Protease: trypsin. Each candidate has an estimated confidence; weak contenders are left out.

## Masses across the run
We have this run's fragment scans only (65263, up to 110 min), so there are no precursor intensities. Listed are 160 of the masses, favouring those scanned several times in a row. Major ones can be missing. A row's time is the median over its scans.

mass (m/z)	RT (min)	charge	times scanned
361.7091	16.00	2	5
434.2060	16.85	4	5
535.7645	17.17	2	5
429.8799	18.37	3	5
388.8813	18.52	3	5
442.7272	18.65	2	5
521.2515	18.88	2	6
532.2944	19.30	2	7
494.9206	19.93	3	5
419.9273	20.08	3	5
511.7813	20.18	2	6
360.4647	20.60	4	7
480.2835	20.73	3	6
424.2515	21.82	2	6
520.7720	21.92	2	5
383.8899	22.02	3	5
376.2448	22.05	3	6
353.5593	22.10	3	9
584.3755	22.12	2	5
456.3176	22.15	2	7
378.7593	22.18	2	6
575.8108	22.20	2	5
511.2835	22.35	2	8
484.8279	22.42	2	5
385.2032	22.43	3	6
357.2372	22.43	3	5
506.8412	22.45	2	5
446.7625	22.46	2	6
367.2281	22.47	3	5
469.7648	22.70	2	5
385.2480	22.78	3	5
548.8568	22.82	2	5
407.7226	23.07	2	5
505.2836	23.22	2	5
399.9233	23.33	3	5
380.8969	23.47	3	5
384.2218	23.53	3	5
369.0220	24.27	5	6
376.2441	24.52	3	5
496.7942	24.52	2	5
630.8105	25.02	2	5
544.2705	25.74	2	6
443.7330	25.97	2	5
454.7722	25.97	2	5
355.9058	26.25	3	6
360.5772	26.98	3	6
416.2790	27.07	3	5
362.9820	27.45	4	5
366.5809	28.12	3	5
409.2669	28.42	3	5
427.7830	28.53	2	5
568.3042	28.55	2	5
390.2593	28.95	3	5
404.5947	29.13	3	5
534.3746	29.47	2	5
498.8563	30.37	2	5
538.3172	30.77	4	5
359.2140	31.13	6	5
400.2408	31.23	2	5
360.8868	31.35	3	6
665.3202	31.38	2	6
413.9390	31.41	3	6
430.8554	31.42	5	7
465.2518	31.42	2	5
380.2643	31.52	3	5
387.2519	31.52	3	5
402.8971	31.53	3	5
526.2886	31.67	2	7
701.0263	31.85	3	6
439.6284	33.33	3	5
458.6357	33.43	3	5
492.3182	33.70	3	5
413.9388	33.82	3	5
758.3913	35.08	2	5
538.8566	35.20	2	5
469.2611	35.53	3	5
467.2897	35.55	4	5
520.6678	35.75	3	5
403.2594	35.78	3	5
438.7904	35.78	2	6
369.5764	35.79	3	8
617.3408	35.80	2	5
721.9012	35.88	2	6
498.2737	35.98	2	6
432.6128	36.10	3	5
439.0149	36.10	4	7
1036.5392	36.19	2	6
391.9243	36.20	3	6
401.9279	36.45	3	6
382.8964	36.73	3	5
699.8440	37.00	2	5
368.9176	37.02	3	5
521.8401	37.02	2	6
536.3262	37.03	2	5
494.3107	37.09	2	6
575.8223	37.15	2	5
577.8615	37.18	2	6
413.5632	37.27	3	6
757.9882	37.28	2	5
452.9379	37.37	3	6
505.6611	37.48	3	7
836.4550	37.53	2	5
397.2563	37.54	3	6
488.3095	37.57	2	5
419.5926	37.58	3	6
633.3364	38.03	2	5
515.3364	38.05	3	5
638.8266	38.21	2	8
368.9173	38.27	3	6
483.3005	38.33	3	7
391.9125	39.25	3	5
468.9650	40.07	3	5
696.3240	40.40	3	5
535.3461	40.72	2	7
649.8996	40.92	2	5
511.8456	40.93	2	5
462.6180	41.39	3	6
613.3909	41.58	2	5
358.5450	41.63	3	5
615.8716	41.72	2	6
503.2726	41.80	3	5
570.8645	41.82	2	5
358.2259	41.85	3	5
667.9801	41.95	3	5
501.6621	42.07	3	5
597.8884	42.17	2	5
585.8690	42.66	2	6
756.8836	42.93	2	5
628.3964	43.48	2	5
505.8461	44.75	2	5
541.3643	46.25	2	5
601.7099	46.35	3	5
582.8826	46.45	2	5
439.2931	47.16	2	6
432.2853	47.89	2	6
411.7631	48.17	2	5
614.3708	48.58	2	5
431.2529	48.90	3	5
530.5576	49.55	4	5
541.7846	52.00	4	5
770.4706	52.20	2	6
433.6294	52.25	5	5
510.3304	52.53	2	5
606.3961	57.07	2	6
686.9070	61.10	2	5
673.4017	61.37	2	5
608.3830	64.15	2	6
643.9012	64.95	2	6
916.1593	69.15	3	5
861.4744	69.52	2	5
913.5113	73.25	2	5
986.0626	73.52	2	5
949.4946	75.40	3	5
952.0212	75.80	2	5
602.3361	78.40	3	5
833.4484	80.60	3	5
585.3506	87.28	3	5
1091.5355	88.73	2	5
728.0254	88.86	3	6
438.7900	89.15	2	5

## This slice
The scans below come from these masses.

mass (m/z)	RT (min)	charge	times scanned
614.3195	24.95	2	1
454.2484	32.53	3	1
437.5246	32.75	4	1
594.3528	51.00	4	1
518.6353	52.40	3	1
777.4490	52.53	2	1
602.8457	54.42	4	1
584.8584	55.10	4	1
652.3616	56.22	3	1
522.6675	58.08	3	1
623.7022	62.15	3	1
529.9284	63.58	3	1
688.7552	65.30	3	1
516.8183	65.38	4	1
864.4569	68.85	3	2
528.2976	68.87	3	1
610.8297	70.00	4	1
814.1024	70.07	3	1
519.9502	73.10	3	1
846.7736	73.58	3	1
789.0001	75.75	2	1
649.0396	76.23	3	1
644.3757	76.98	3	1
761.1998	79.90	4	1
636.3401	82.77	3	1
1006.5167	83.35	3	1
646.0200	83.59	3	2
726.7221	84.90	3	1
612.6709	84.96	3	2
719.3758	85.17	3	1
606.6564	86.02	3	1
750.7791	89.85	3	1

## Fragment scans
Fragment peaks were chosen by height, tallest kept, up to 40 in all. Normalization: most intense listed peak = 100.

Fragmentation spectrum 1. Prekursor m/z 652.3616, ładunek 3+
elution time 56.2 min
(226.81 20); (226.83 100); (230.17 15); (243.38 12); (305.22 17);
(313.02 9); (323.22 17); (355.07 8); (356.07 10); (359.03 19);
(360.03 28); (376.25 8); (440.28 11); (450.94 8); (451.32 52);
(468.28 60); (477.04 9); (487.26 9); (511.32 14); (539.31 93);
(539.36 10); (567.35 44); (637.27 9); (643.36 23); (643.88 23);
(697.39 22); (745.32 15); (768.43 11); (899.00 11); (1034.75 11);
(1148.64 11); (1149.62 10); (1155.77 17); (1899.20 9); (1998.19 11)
Interpretation: no reliable match

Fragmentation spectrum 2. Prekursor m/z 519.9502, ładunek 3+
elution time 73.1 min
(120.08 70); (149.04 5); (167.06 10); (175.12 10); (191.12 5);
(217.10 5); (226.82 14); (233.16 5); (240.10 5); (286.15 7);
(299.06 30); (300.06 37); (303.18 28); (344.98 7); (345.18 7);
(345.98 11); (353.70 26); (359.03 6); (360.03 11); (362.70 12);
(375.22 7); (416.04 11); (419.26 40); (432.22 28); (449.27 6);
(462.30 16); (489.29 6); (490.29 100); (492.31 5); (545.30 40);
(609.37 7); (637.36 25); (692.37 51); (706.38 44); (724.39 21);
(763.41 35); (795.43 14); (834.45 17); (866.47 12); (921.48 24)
Interpretation: [TMTpro]-NAFSAAFLEQR
Match confidence: 99%
Fragment matches: {"120.08": "imm(F)", "175.12": "y1", "286.15": "y2-NH3", "303.18": "y2", "419.26": "b1", "432.22": "y3", "462.30": "a2", "490.29": "b2", "545.30": "y4", "609.37": "a3", "637.36": "b3", "692.37": "y5", "706.38": "b4-H2O", "724.39": "b4", "763.41": "y6", "795.43": "b5", "834.45": "y7", "866.47": "b6", "921.48": "y8"}

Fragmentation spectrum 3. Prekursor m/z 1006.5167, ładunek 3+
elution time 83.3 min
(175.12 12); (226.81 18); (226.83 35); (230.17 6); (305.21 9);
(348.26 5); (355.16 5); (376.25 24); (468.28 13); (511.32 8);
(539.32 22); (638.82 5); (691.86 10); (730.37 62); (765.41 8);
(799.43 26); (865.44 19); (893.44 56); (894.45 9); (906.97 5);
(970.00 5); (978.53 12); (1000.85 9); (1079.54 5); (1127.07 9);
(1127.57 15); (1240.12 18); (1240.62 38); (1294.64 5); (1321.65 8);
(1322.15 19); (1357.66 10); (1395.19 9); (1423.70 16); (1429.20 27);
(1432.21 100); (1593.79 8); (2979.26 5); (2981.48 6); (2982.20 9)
Interpretation: [TMTpro]-AYPEQWQSIVEANNQRPPMWLR
Match confidence: 90%
Fragment matches: {"175.12": "y1", "305.21": "whole tag", "348.26": "a1", "355.16": "int PEQ", "376.25": "b1", "511.32": "a2", "539.32": "b2", "691.86": "y11 2+", "765.41": "b4", "799.43": "y6", "970.00": "y16 2+", "1000.85": "precursor-NH3 3+", "1079.54": "b6", "1127.07": "y18 2+", "1127.57": "y18 2+ 13C", "1240.12": "y20 2+", "1240.62": "y20 2+ 13C", "1294.64": "b8", "1321.65": "y21 2+", "1322.15": "y21 2+ 13C", "1593.79": "y13-NH3"}

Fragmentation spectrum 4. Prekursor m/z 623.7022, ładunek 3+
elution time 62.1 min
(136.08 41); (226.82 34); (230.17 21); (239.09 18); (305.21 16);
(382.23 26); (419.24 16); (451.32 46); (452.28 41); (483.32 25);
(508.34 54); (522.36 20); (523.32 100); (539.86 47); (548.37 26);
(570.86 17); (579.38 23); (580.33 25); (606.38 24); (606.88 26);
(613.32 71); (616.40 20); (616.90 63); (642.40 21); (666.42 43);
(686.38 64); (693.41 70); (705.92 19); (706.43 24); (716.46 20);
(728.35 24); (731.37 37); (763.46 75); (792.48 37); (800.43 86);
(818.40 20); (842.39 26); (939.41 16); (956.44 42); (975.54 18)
Interpretation: [TMTpro]-STSLVNSLPSGAK[TMTpro]
Match confidence: 99%
Fragment matches: {"305.21": "whole tag", "382.23": "y5 2+", "451.32": "y1", "522.36": "y2", "579.38": "y3", "580.33": "b3", "693.41": "b4", "763.46": "y5", "792.48": "b5", "975.54": "b7-H2O"}

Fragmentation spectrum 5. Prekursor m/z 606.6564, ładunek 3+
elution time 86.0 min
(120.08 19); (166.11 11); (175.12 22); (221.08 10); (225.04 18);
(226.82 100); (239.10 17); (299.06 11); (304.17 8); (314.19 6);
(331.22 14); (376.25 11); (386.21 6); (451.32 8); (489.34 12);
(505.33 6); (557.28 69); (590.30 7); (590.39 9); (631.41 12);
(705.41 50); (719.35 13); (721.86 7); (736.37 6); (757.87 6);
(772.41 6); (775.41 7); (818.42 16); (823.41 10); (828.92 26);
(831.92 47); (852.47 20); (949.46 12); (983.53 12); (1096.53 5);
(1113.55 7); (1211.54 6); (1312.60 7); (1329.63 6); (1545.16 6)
Interpretation: [TMTpro]-ALTDFMVEFERR
Match confidence: 99%
Fragment matches: {"120.08": "imm(F)", "166.11": "y2 2+", "175.12": "y1", "304.17": "y4 2+", "314.19": "y2-NH3", "331.22": "y2", "376.25": "b1", "489.34": "b2", "557.28": "y8 2+", "590.30": "y4-NH3", "590.39": "b3", "705.41": "b4", "719.35": "y5-NH3", "721.86": "y11 2+", "736.37": "y5", "818.42": "y6-NH3", "852.47": "b5", "949.46": "y7-NH3", "983.53": "b6", "1096.53": "y8-NH3", "1113.55": "y8", "1211.54": "y9-NH3", "1312.60": "y10-NH3", "1329.63": "y10"}

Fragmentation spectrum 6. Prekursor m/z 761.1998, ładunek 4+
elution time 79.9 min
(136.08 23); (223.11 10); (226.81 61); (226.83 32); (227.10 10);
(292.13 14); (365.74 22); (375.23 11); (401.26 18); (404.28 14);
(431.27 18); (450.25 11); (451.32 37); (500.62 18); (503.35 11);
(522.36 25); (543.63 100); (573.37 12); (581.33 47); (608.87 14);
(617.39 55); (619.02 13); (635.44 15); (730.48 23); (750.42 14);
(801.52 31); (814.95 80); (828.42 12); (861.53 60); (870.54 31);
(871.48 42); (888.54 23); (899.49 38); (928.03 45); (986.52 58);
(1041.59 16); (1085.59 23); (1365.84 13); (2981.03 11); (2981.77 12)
Interpretation: [TMTpro]-HK[TMTpro]GSPTGPEEILINVPELAK[TMTpro]
Match confidence: 99%
Fragment matches: {"227.10": "int PE", "431.27": "y5 2+", "451.32": "y1", "500.62": "b9 3+", "522.36": "y2", "543.63": "b10 3+", "581.33": "b11 3+", "608.87": "b6 2+", "619.02": "b12 3+", "635.44": "y3", "750.42": "b9 2+", "814.95": "b10 2+", "861.53": "y5", "871.48": "b11 2+", "928.03": "b12 2+", "1041.59": "b14 2+"}

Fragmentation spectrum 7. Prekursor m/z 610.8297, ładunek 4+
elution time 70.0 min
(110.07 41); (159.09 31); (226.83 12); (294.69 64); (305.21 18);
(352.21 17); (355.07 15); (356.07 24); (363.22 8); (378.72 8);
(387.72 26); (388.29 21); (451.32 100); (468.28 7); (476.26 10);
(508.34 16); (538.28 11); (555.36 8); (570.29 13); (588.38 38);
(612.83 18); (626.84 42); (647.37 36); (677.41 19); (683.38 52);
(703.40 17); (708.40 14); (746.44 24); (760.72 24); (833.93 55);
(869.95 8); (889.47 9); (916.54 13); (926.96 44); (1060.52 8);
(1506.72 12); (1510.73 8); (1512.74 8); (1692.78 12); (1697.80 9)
Interpretation: [TMTpro]-YTRPEMGLLWDADHK[TMTpro]
Match confidence: 99%
Fragment matches: {"110.07": "imm(H)", "159.09": "imm(W)", "294.69": "y2 2+", "305.21": "whole tag", "352.21": "y3 2+", "363.22": "b3 2+", "378.72": "y4-H2O 2+", "387.72": "y4 2+", "451.32": "y1", "468.28": "b1", "476.26": "b5 2+", "538.28": "y6 2+", "570.29": "b7 2+", "588.38": "y2", "626.84": "b8 2+", "683.38": "b9 2+", "703.40": "y3", "708.40": "b3-NH3", "833.93": "b11 2+", "889.47": "y5", "926.96": "b13 2+"}
Probably mixed in: [TMTpro]-AGVDVLGISTDK[TMTpro]PEK[TMTpro]/4 at m/z 611.12, with b4 647.37, y3 677.41, b5 746.44, b7 916.54

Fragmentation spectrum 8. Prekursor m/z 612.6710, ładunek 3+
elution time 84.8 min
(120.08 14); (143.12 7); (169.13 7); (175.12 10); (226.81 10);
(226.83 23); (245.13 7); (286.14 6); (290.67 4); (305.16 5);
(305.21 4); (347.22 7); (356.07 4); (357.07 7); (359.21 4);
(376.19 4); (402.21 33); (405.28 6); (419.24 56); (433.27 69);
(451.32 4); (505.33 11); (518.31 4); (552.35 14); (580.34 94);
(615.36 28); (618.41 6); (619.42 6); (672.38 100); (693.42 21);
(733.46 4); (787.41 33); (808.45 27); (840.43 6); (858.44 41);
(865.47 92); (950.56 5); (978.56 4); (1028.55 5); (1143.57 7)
Interpretation: [TMTpro]-QFLDGIADGPVPFR
Match confidence: 99%
Fragment matches: {"120.08": "imm(F)", "175.12": "y1", "245.13": "int PF", "286.14": "int LDG", "305.16": "y2-NH3", "305.21": "whole tag", "376.19": "int FLD", "402.21": "y3-NH3", "405.28": "a1", "419.24": "y3", "433.27": "b1", "518.31": "y4", "552.35": "a2", "580.34": "b2", "615.36": "y5", "672.38": "y6", "693.42": "b3", "787.41": "y7", "808.45": "b4", "840.43": "y8-H2O", "858.44": "y8", "865.47": "b5", "950.56": "a6", "978.56": "b6", "1028.55": "y10", "1143.57": "y11"}

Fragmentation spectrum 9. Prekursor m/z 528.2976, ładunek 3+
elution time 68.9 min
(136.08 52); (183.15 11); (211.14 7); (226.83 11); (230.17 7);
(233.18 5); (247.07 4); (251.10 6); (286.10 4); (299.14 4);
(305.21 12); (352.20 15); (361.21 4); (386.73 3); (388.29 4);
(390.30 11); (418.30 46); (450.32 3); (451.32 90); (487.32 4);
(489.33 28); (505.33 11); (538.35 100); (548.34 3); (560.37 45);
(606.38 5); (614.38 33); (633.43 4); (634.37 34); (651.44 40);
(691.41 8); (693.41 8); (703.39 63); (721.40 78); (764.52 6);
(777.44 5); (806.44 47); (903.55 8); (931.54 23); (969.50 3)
Interpretation: [TMTpro]-IAAMDYYK[TMTpro]
Match confidence: 99%
Fragment matches: {"136.08": "imm(Y)", "247.07": "int MD", "305.21": "whole tag", "390.30": "a1", "418.30": "b1", "451.32": "y1", "489.33": "b2", "560.37": "b3", "614.38": "y2", "691.41": "b4", "777.44": "y3", "806.44": "b5", "969.50": "b6"}
Probably mixed in: [TMTpro]-ISESPLLSK[TMTpro]/3 at m/z 528.00, with b2 505.33, y2 538.35, b3 634.37, y3 651.44, b4 721.40, y4 764.52, b6 931.54

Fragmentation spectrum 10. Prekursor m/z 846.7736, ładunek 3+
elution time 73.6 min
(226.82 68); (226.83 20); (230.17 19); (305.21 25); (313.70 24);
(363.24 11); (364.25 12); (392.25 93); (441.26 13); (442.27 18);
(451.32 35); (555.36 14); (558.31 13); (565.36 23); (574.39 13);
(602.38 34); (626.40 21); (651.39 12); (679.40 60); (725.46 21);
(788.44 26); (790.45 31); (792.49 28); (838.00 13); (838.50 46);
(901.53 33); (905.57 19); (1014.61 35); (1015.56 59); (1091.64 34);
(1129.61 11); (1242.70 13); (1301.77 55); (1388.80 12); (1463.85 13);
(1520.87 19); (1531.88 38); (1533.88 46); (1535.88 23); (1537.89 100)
Interpretation: [TMTpro]-HLAVSSFSM[Oxidation]ENPQGFGLLQR
Match confidence: 80%
Also possible: [TMTpro]-HLAVSSYAM[Oxidation]ENPQGFGLLQR (10%)
More than one sequence is compatible with the scan.
Fragment matches under the best match: {"305.21": "whole tag", "313.70": "b3 2+", "363.24": "b4 2+", "441.26": "b6-H2O 2+", "442.27": "b1", "555.36": "b2", "558.31": "b8-H2O 2+", "626.40": "b3", "725.46": "b4", "790.45": "y7", "1015.56": "y9", "1129.61": "y10"}

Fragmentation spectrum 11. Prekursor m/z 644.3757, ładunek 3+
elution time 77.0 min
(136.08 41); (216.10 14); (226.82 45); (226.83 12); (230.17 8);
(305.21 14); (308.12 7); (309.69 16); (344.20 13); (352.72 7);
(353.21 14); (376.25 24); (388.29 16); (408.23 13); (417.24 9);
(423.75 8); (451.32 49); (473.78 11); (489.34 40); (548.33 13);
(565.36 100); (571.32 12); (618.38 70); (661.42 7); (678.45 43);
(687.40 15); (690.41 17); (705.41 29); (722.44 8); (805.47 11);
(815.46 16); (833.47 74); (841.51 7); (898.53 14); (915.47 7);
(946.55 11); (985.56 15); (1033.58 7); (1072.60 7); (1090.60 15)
Interpretation: [TMTpro]-ALESQLSGYLNK[TMTpro]
Match confidence: 99%
Fragment matches: {"136.08": "imm(Y)", "216.10": "int SQ", "305.21": "whole tag", "308.12": "int SGY", "376.25": "b1", "451.32": "y1", "489.34": "b2", "548.33": "y2-NH3", "565.36": "y2", "618.38": "b3", "661.42": "y3-NH3", "678.45": "y3", "687.40": "b4-H2O", "705.41": "b4", "805.47": "a5", "815.46": "b5-H2O", "833.47": "b5", "841.51": "y4", "898.53": "y5", "946.55": "b6", "985.56": "y6", "1033.58": "b7", "1072.60": "b8-H2O", "1090.60": "b8"}

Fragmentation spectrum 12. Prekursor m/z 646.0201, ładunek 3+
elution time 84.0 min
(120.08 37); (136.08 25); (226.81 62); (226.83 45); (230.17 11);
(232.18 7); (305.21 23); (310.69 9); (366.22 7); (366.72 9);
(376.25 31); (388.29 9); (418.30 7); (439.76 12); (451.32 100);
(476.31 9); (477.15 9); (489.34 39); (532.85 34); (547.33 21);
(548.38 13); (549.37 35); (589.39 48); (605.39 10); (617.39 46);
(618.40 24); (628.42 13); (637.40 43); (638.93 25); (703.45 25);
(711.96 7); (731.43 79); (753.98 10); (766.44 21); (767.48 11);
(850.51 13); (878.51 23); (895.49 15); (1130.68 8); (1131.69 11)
Interpretation: [TMTpro]-ALQNFYEEWK[TMTpro]
Match confidence: 99%
Fragment matches: {"120.08": "imm(F)", "136.08": "imm(Y)", "305.21": "whole tag", "310.69": "y2-NH3 2+", "376.25": "b1", "451.32": "y1", "489.34": "b2", "589.39": "a3", "617.39": "b3", "637.40": "y2", "731.43": "b4", "766.44": "y3", "850.51": "a5", "878.51": "b5", "895.49": "y4"}

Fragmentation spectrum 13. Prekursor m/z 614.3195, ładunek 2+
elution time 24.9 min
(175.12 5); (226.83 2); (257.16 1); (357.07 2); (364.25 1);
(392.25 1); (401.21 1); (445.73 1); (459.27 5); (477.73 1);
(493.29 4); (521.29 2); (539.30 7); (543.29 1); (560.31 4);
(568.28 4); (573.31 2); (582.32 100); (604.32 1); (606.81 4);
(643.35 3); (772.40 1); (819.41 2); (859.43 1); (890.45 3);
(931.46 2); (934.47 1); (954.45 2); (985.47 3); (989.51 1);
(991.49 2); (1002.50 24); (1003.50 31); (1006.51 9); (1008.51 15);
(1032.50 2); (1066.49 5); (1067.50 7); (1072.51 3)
Interpretation: [TMTpro]-SEM[Oxidation]TNAVR
Match confidence: 90%
Fragment matches: {"175.12": "y1", "257.16": "y2-NH3", "364.25": "a1", "392.25": "b1", "459.27": "y4", "493.29": "a2", "521.29": "b2", "543.29": "y5-NH3", "560.31": "y5", "582.32": "precursor-CH4SO 2+", "604.32": "b3-CH4SO", "643.35": "y6-CH4SO", "772.40": "y7-CH4SO", "819.41": "b5-CH4SO", "890.45": "b6-CH4SO", "954.45": "b6", "989.51": "b7-CH4SO"}

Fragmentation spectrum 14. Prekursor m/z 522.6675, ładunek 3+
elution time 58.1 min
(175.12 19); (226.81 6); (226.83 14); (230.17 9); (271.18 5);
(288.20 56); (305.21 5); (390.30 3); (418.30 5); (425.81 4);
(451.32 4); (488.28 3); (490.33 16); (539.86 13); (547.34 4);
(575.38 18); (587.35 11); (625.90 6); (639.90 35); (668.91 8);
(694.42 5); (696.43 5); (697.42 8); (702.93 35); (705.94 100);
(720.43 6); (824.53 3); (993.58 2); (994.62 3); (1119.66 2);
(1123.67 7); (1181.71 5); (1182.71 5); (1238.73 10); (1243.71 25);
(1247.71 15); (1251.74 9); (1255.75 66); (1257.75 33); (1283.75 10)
Interpretation: [TMTpro]-LK[TMTpro]EVAEIR
Match confidence: 99%
Fragment matches: {"175.12": "y1", "271.18": "y2-NH3", "288.20": "y2", "305.21": "whole tag", "390.30": "a1", "418.30": "b1", "425.81": "b2 2+", "488.28": "y4", "490.33": "b3 2+", "539.86": "b4 2+", "575.38": "b5 2+", "587.35": "y5", "639.90": "b6 2+"}

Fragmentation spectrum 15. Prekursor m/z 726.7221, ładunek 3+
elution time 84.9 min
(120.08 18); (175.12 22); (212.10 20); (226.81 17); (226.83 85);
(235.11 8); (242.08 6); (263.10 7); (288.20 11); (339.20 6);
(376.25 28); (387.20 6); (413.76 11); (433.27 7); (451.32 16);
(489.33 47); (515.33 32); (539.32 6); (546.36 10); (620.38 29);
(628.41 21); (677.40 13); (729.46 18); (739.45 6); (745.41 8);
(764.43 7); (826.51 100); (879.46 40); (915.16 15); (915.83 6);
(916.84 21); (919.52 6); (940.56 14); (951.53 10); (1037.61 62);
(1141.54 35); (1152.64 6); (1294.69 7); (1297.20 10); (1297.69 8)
Interpretation: [TMTpro]-ALMGSDFDPNPTLGAVLR
Match confidence: 99%
Fragment matches: {"120.08": "imm(F)", "175.12": "y1", "212.10": "int PN", "235.11": "int DF-CO", "263.10": "int DF", "288.20": "y2", "376.25": "b1", "413.76": "y8 2+", "489.33": "b2", "515.33": "y5", "539.32": "int PTLGAV", "620.38": "b3", "628.41": "y6", "677.40": "b4", "729.46": "y7", "764.43": "b5", "826.51": "y8", "879.46": "b6", "940.56": "y9", "1037.61": "y10", "1141.54": "b8", "1152.64": "y11"}

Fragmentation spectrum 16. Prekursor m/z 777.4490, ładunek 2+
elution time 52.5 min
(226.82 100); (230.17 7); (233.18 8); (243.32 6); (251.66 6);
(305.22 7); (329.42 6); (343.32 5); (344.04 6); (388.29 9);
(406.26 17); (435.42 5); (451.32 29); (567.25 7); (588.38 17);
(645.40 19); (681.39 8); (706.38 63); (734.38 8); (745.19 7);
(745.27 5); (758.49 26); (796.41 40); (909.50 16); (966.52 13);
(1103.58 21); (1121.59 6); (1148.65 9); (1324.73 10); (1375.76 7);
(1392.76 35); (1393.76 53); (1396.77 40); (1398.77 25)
Interpretation: [TMTpro]-TFQDLGHK[TMTpro]
Match confidence: 99%
Fragment matches: {"305.22": "whole tag", "406.26": "b1", "451.32": "y1", "588.38": "y2", "645.40": "y3", "681.39": "b3", "758.49": "y4", "796.41": "b4", "909.50": "b5", "966.52": "b6", "1103.58": "b7", "1148.65": "y7"}

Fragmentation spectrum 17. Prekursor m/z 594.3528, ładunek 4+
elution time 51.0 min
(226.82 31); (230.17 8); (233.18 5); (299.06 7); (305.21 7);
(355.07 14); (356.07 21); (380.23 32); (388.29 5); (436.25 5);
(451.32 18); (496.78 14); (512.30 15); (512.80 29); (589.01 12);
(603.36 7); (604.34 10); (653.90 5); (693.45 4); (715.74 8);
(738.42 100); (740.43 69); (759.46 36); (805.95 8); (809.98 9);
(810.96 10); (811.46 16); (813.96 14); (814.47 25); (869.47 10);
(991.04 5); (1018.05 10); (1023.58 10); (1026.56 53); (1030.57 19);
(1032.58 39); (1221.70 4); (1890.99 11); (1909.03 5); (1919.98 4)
Interpretation: [TMTpro]-MITRADK[TMTpro]EQEIK[TMTpro]
Match confidence: 55%
Fragment matches: {"305.21": "whole tag", "436.25": "b1", "451.32": "y1", "496.78": "b6 2+", "604.34": "b10 3+", "693.45": "y3"}

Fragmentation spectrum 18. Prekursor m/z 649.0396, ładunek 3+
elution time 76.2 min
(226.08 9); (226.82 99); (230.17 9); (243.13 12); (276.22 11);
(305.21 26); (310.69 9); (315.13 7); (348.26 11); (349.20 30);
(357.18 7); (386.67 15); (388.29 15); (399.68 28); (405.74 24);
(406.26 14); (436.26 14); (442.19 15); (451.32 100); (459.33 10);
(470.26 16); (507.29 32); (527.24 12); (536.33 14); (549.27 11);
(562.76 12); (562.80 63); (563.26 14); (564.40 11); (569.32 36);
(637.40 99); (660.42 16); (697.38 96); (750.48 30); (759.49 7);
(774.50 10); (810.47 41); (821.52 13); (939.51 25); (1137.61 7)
Interpretation: [TMTpro]-TYQIENAALWK[TMTpro]
Match confidence: 99%
Fragment matches: {"243.13": "int IE", "305.21": "whole tag", "310.69": "y2-NH3 2+", "315.13": "int ENA", "357.18": "int IEN", "406.26": "b1", "451.32": "y1", "569.32": "b2", "637.40": "y2", "697.38": "b3", "750.48": "y3", "810.47": "b4", "821.52": "y4", "939.51": "b5"}

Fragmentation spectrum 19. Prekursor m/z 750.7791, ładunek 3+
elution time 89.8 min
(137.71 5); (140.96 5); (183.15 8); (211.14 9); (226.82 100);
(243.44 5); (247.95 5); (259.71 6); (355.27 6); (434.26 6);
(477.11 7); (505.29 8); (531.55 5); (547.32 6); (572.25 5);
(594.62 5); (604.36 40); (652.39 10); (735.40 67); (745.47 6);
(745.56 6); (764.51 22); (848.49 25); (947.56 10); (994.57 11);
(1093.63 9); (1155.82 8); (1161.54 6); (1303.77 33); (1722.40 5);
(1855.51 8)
Interpretation: [TMTpro]-EAVMIVPIVDDHLILIR
Match confidence: 99%
Fragment matches: {"183.15": "int PI-CO", "211.14": "int PI", "434.26": "b1", "505.29": "b2", "547.32": "y9 2+", "604.36": "b3", "652.39": "y11 2+", "735.40": "b4", "764.51": "y6", "848.49": "b5", "947.56": "b6", "994.57": "y8", "1093.63": "y9", "1303.77": "y11"}

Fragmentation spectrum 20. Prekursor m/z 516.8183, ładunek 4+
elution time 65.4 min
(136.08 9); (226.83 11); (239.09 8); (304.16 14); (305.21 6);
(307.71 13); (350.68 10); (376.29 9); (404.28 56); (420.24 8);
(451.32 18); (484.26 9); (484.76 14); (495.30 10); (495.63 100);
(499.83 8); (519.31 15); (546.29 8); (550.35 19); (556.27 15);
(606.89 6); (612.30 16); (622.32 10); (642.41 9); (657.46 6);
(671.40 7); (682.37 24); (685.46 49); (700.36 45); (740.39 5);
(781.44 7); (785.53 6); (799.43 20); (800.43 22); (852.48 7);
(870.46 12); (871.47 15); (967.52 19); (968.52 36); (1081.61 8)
Interpretation: [TMTpro]-DVYVAITDK[TMTpro]K[TMTpro]
Match confidence: 99%
Fragment matches: {"136.08": "imm(Y)", "305.21": "whole tag", "420.24": "b1", "451.32": "y1", "499.83": "y3 2+", "519.31": "b2", "550.35": "y4 2+", "606.89": "y5 2+", "642.41": "y6 2+", "682.37": "b3", "781.44": "b4", "852.48": "b5"}

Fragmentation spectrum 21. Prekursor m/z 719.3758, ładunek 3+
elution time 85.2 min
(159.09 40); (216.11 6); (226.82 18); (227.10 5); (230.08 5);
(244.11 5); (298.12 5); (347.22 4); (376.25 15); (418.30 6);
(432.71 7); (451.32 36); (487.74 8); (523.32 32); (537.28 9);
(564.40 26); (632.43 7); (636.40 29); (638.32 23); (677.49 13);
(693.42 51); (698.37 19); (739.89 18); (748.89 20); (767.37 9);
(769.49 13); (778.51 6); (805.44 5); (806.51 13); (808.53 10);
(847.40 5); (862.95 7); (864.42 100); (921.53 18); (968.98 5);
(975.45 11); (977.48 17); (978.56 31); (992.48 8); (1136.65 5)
Interpretation: [TMTpro]-AFIGIDGWQPETGFTGR
Match confidence: 99%
Fragment matches: {"159.09": "imm(W)", "216.11": "int GW-CO", "227.10": "int PE", "244.11": "int GW", "376.25": "b1", "432.71": "y8 2+", "487.74": "y9-H2O 2+", "523.32": "b2", "537.28": "y5", "636.40": "b3", "638.32": "y6", "693.42": "b4", "767.37": "y7", "778.51": "a5", "806.51": "b5", "847.40": "y8-NH3", "864.42": "y8", "921.53": "b6", "975.45": "y9-NH3", "978.56": "b7", "992.48": "y9"}

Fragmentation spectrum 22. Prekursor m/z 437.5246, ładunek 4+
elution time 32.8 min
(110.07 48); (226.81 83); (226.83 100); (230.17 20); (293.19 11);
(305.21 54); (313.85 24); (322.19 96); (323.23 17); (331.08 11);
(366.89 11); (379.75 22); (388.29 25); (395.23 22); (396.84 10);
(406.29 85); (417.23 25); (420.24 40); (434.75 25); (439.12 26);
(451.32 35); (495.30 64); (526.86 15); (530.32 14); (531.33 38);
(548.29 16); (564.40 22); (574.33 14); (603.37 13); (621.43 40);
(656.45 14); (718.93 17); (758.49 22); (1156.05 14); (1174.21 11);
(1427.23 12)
Interpretation: [TMTpro]-DHK[TMTpro]HGLK[TMTpro]
Match confidence: 99%
Fragment matches: {"110.07": "imm(H)", "305.21": "whole tag", "379.75": "y4 2+", "395.23": "b5 3+", "420.24": "b1", "451.32": "y1", "495.30": "b3 2+", "564.40": "y2", "621.43": "y3", "758.49": "y4"}

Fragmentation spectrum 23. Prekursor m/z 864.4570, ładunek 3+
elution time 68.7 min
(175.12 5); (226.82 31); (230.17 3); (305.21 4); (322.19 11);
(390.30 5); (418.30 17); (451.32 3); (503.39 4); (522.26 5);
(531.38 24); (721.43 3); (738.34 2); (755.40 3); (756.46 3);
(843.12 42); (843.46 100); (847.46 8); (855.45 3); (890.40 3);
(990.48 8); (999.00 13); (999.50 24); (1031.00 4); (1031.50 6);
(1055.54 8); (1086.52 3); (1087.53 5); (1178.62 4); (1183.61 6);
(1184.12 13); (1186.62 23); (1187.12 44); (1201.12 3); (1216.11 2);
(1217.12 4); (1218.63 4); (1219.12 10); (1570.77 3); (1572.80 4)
Interpretation: [TMTpro]-LIPPSQTFPRPAPM[Oxidation]SEAEFR
Match confidence: 90%
Fragment matches: {"175.12": "y1", "305.21": "whole tag", "322.19": "y2", "390.30": "a1", "418.30": "b1", "503.39": "a2", "522.26": "y4", "531.38": "b2", "721.43": "b10 2+", "738.34": "y6", "843.12": "precursor-CH4SO 3+", "843.46": "precursor-CH4SO 3+ 13C", "999.00": "y18-CH4SO 2+", "999.50": "y18-CH4SO 2+ 13C", "1031.00": "y18 2+", "1031.50": "y18 2+ 13C", "1055.54": "y19-CH4SO 2+", "1086.52": "y10-CH4SO", "1087.53": "y19 2+"}

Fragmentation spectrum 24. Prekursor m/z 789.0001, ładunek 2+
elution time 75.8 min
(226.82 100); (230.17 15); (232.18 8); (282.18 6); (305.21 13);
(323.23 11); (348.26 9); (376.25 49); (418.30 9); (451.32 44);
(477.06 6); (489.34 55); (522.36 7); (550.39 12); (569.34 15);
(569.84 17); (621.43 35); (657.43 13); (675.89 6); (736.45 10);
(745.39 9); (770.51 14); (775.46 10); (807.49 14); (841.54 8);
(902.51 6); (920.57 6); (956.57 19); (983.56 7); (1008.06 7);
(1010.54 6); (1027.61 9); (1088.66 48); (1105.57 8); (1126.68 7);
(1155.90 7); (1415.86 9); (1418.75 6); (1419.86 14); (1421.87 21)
Interpretation: [TMTpro]-ALPAIADAVK[TMTpro]
Match confidence: 99%
Fragment matches: {"282.18": "int LPA", "305.21": "whole tag", "348.26": "a1", "376.25": "b1", "451.32": "y1", "489.34": "b2", "550.39": "y2", "621.43": "y3", "657.43": "b4", "736.45": "y4", "770.51": "b5", "807.49": "y5", "841.54": "b6", "920.57": "y6", "956.57": "b7", "1027.61": "b8", "1088.66": "y8", "1126.68": "b9"}

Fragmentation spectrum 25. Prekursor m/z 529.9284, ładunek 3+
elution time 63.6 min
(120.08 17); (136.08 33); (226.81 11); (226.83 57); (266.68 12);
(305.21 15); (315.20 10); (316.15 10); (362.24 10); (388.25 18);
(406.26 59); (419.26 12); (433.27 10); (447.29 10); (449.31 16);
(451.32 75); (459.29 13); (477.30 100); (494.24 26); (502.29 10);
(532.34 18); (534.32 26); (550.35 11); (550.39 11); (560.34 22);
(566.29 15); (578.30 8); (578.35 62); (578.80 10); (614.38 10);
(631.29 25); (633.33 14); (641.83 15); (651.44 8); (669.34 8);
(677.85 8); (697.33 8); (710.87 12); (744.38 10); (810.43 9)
Interpretation: [TMTpro]-M[Oxidation]NMFLHGFDR
Match confidence: 85%
Fragment matches: {"120.08": "imm(F)", "305.21": "whole tag", "316.15": "y5 2+", "494.24": "y4", "502.29": "b2-CH4SO", "566.29": "b2", "631.29": "y5", "633.33": "b3-CH4SO", "669.34": "a3", "697.33": "b3", "744.38": "y6"}

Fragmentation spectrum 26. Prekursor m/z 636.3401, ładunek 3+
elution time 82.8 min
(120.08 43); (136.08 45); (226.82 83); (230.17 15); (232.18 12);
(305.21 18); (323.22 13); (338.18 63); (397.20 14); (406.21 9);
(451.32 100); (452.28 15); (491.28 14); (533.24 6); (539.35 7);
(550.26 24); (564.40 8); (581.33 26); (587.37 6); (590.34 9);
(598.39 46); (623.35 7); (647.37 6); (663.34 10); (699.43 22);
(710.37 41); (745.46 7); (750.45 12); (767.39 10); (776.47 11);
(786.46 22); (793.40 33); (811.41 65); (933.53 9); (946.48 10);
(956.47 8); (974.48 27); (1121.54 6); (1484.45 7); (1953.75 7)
Interpretation: [TMTpro]-FEQ[Deamidated]TYFSTFK[TMTpro]
Match confidence: 99%
Fragment matches: {"120.08": "imm(F)", "136.08": "imm(Y)", "305.21": "whole tag", "451.32": "y1", "452.28": "b1", "581.33": "b2", "598.39": "y2", "699.43": "y3", "710.37": "b3", "786.46": "y4", "793.40": "b4-H2O", "811.41": "b4", "933.53": "y5", "946.48": "a5", "956.47": "b5-H2O", "974.48": "b5", "1121.54": "b6"}

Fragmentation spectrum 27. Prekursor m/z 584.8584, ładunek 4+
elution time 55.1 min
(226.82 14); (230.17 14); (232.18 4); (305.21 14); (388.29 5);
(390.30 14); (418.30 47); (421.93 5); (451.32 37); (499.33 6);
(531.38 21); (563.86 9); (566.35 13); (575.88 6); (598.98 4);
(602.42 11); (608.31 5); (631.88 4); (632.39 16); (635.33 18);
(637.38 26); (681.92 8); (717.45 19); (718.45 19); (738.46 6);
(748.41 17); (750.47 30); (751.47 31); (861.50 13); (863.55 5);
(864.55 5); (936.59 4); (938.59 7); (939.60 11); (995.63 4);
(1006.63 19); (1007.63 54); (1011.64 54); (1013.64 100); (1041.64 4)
Interpretation: [TMTpro]-SENILIVHENK[TMTpro]K[TMTpro]
Match confidence: 99%
Fragment matches: {"305.21": "whole tag", "421.93": "y5 3+", "451.32": "y1", "499.33": "y3 2+", "563.86": "y4 2+", "632.39": "y5 2+", "635.33": "b3", "681.92": "y6 2+", "738.46": "y7 2+", "748.41": "b4", "861.50": "b5"}

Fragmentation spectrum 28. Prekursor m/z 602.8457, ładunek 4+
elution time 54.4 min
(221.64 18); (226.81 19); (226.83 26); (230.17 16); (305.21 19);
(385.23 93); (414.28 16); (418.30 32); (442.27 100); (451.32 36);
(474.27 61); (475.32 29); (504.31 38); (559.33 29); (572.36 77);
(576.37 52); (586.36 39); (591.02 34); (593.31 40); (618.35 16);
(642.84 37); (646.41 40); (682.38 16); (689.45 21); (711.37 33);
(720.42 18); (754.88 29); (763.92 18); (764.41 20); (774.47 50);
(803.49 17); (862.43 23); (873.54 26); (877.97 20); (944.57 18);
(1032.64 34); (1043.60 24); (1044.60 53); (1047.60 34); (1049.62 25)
Interpretation: [TMTpro]-HLVDLYQQQGVEK[TMTpro]SR
Match confidence: 90%
Fragment matches: {"221.64": "b1 2+", "305.21": "whole tag", "385.23": "b4 2+", "414.28": "a1", "442.27": "b1", "618.35": "y8 2+", "682.38": "y9 2+", "763.92": "y10 2+", "764.41": "y10 2+ 13C", "877.97": "y12 2+"}

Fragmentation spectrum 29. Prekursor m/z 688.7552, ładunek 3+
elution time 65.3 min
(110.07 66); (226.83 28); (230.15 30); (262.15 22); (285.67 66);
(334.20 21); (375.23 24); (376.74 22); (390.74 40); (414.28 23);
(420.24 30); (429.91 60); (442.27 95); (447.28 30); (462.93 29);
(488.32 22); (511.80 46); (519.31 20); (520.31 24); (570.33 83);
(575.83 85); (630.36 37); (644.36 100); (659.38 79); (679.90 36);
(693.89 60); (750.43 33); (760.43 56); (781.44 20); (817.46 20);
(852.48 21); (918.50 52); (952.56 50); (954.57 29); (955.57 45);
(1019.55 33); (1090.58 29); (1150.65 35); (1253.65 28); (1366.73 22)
Same neutral mass as scan 20, at another charge and at about the same time. Recurring here: that scan's b1, b2, b4 and b5.
Interpretation: [TMTpro]-DVYVAITDK[TMTpro]K[TMTpro]
Match confidence: 90%
Fragment matches: {"420.24": "b1", "519.31": "b2", "781.44": "b4", "852.48": "b5"}
Probably mixed in: [TMTpro]-HQPLLEQHVLYATGTTGNLISR/4 at m/z 688.88, with y2 262.15, y3 375.23, y4 488.32, b2 570.33, y6 659.38, y7 760.43, y9 918.50, y10 1019.55, y11 1090.58, b7 1150.65, y12 1253.65, y13 1366.73

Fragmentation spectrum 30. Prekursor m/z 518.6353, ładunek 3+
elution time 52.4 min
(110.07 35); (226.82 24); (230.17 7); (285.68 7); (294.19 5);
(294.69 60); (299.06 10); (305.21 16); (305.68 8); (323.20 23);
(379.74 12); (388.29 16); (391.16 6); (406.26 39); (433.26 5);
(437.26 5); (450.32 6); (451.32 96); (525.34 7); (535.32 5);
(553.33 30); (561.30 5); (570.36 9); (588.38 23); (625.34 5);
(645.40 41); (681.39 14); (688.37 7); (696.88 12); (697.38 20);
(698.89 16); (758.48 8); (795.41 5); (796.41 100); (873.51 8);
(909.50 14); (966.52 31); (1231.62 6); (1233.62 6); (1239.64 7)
Same neutral mass as scan 16, at another charge and at about the same time. Shared peaks include that scan's b3, b4, b5, b6, y1, y2, y3 and y4.
Interpretation: [TMTpro]-TFQDLGHK[TMTpro]
Match confidence: 99%
Fragment matches: {"110.07": "imm(H)", "294.69": "y2 2+", "305.21": "whole tag", "323.20": "y3 2+", "379.74": "y4 2+", "391.16": "int FQD", "406.26": "b1", "437.26": "y5 2+", "451.32": "y1", "525.34": "a2", "535.32": "b2-H2O", "553.33": "b2", "588.38": "y2", "645.40": "y3", "681.39": "b3", "758.48": "y4", "796.41": "b4", "873.51": "y5", "909.50": "b5", "966.52": "b6"}

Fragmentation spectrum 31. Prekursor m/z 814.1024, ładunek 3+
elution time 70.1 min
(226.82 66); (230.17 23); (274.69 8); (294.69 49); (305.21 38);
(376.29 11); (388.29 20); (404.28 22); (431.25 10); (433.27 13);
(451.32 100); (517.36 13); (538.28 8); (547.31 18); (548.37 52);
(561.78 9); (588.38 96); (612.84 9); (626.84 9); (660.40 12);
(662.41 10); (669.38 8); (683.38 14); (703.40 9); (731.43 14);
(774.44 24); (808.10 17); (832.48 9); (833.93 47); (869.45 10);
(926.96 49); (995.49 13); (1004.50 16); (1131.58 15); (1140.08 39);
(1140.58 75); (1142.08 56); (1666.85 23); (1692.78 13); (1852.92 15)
Same neutral mass as scan 7, in a different charge state and at about the same time. The peaks in common include that scan's b9 2+, b11 2+, b13 2+, y1, y2, y2 2+, y3 and y6 2+.
Interpretation: [TMTpro]-YTRPEMGLLWDADHK[TMTpro]
Match confidence: 90%
Fragment matches: {"294.69": "y2 2+", "305.21": "whole tag", "451.32": "y1", "538.28": "y6 2+", "561.78": "b7-NH3 2+", "588.38": "y2", "626.84": "b8 2+", "683.38": "b9 2+", "703.40": "y3", "774.44": "y4", "808.10": "precursor-H2O 3+", "833.93": "b11 2+", "869.45": "b12 2+", "926.96": "b13 2+", "995.49": "b14 2+", "1666.85": "b11", "1852.92": "b13"}

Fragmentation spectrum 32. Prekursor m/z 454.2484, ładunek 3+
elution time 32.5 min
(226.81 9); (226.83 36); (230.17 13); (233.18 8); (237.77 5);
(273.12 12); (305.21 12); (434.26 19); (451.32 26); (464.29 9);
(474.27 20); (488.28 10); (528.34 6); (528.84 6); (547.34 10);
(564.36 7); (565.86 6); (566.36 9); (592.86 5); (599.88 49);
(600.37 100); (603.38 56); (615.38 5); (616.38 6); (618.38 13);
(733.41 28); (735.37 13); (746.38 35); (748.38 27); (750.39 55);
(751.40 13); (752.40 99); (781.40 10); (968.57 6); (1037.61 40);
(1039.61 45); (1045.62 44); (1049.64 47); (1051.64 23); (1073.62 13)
Interpretation: no confident match

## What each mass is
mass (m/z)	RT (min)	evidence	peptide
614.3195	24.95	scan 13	[TMTpro]-SEM[Oxidation]TNAVR
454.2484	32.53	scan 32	unassigned
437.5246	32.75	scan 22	[TMTpro]-DHK[TMTpro]HGLK[TMTpro]
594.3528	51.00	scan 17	[TMTpro]-MITRADK[TMTpro]EQEIK[TMTpro] (uncertain)
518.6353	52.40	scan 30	[TMTpro]-TFQDLGHK[TMTpro]
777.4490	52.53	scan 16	[TMTpro]-TFQDLGHK[TMTpro]
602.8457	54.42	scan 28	[TMTpro]-HLVDLYQQQGVEK[TMTpro]SR
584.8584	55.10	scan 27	[TMTpro]-SENILIVHENK[TMTpro]K[TMTpro]
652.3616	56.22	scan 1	unassigned
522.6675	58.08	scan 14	[TMTpro]-LK[TMTpro]EVAEIR
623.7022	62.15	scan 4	[TMTpro]-STSLVNSLPSGAK[TMTpro]
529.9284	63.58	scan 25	[TMTpro]-M[Oxidation]NMFLHGFDR
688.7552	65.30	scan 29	[TMTpro]-DVYVAITDK[TMTpro]K[TMTpro]
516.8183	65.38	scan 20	[TMTpro]-DVYVAITDK[TMTpro]K[TMTpro]
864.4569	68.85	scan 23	[TMTpro]-LIPPSQTFPRPAPM[Oxidation]SEAEFR
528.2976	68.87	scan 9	[TMTpro]-IAAMDYYK[TMTpro]
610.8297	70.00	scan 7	[TMTpro]-YTRPEMGLLWDADHK[TMTpro]
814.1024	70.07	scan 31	[TMTpro]-YTRPEMGLLWDADHK[TMTpro]
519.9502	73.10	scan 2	[TMTpro]-NAFSAAFLEQR
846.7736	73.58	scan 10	[TMTpro]-HLAVSSFSM[Oxidation]ENPQGFGLLQR (uncertain)
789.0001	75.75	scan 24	[TMTpro]-ALPAIADAVK[TMTpro]
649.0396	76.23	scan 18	[TMTpro]-TYQIENAALWK[TMTpro]
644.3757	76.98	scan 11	[TMTpro]-ALESQLSGYLNK[TMTpro]
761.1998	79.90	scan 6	[TMTpro]-HK[TMTpro]GSPTGPEEILINVPELAK[TMTpro]
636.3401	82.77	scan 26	[TMTpro]-FEQ[Deamidated]TYFSTFK[TMTpro]
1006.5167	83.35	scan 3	[TMTpro]-AYPEQWQSIVEANNQRPPMWLR
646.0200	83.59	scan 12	[TMTpro]-ALQNFYEEWK[TMTpro]
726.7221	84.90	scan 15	[TMTpro]-ALMGSDFDPNPTLGAVLR
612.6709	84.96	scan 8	[TMTpro]-QFLDGIADGPVPFR
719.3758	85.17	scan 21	[TMTpro]-AFIGIDGWQPETGFTGR
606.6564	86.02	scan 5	[TMTpro]-ALTDFMVEFERR
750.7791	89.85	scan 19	[TMTpro]-EAVMIVPIVDDHLILIR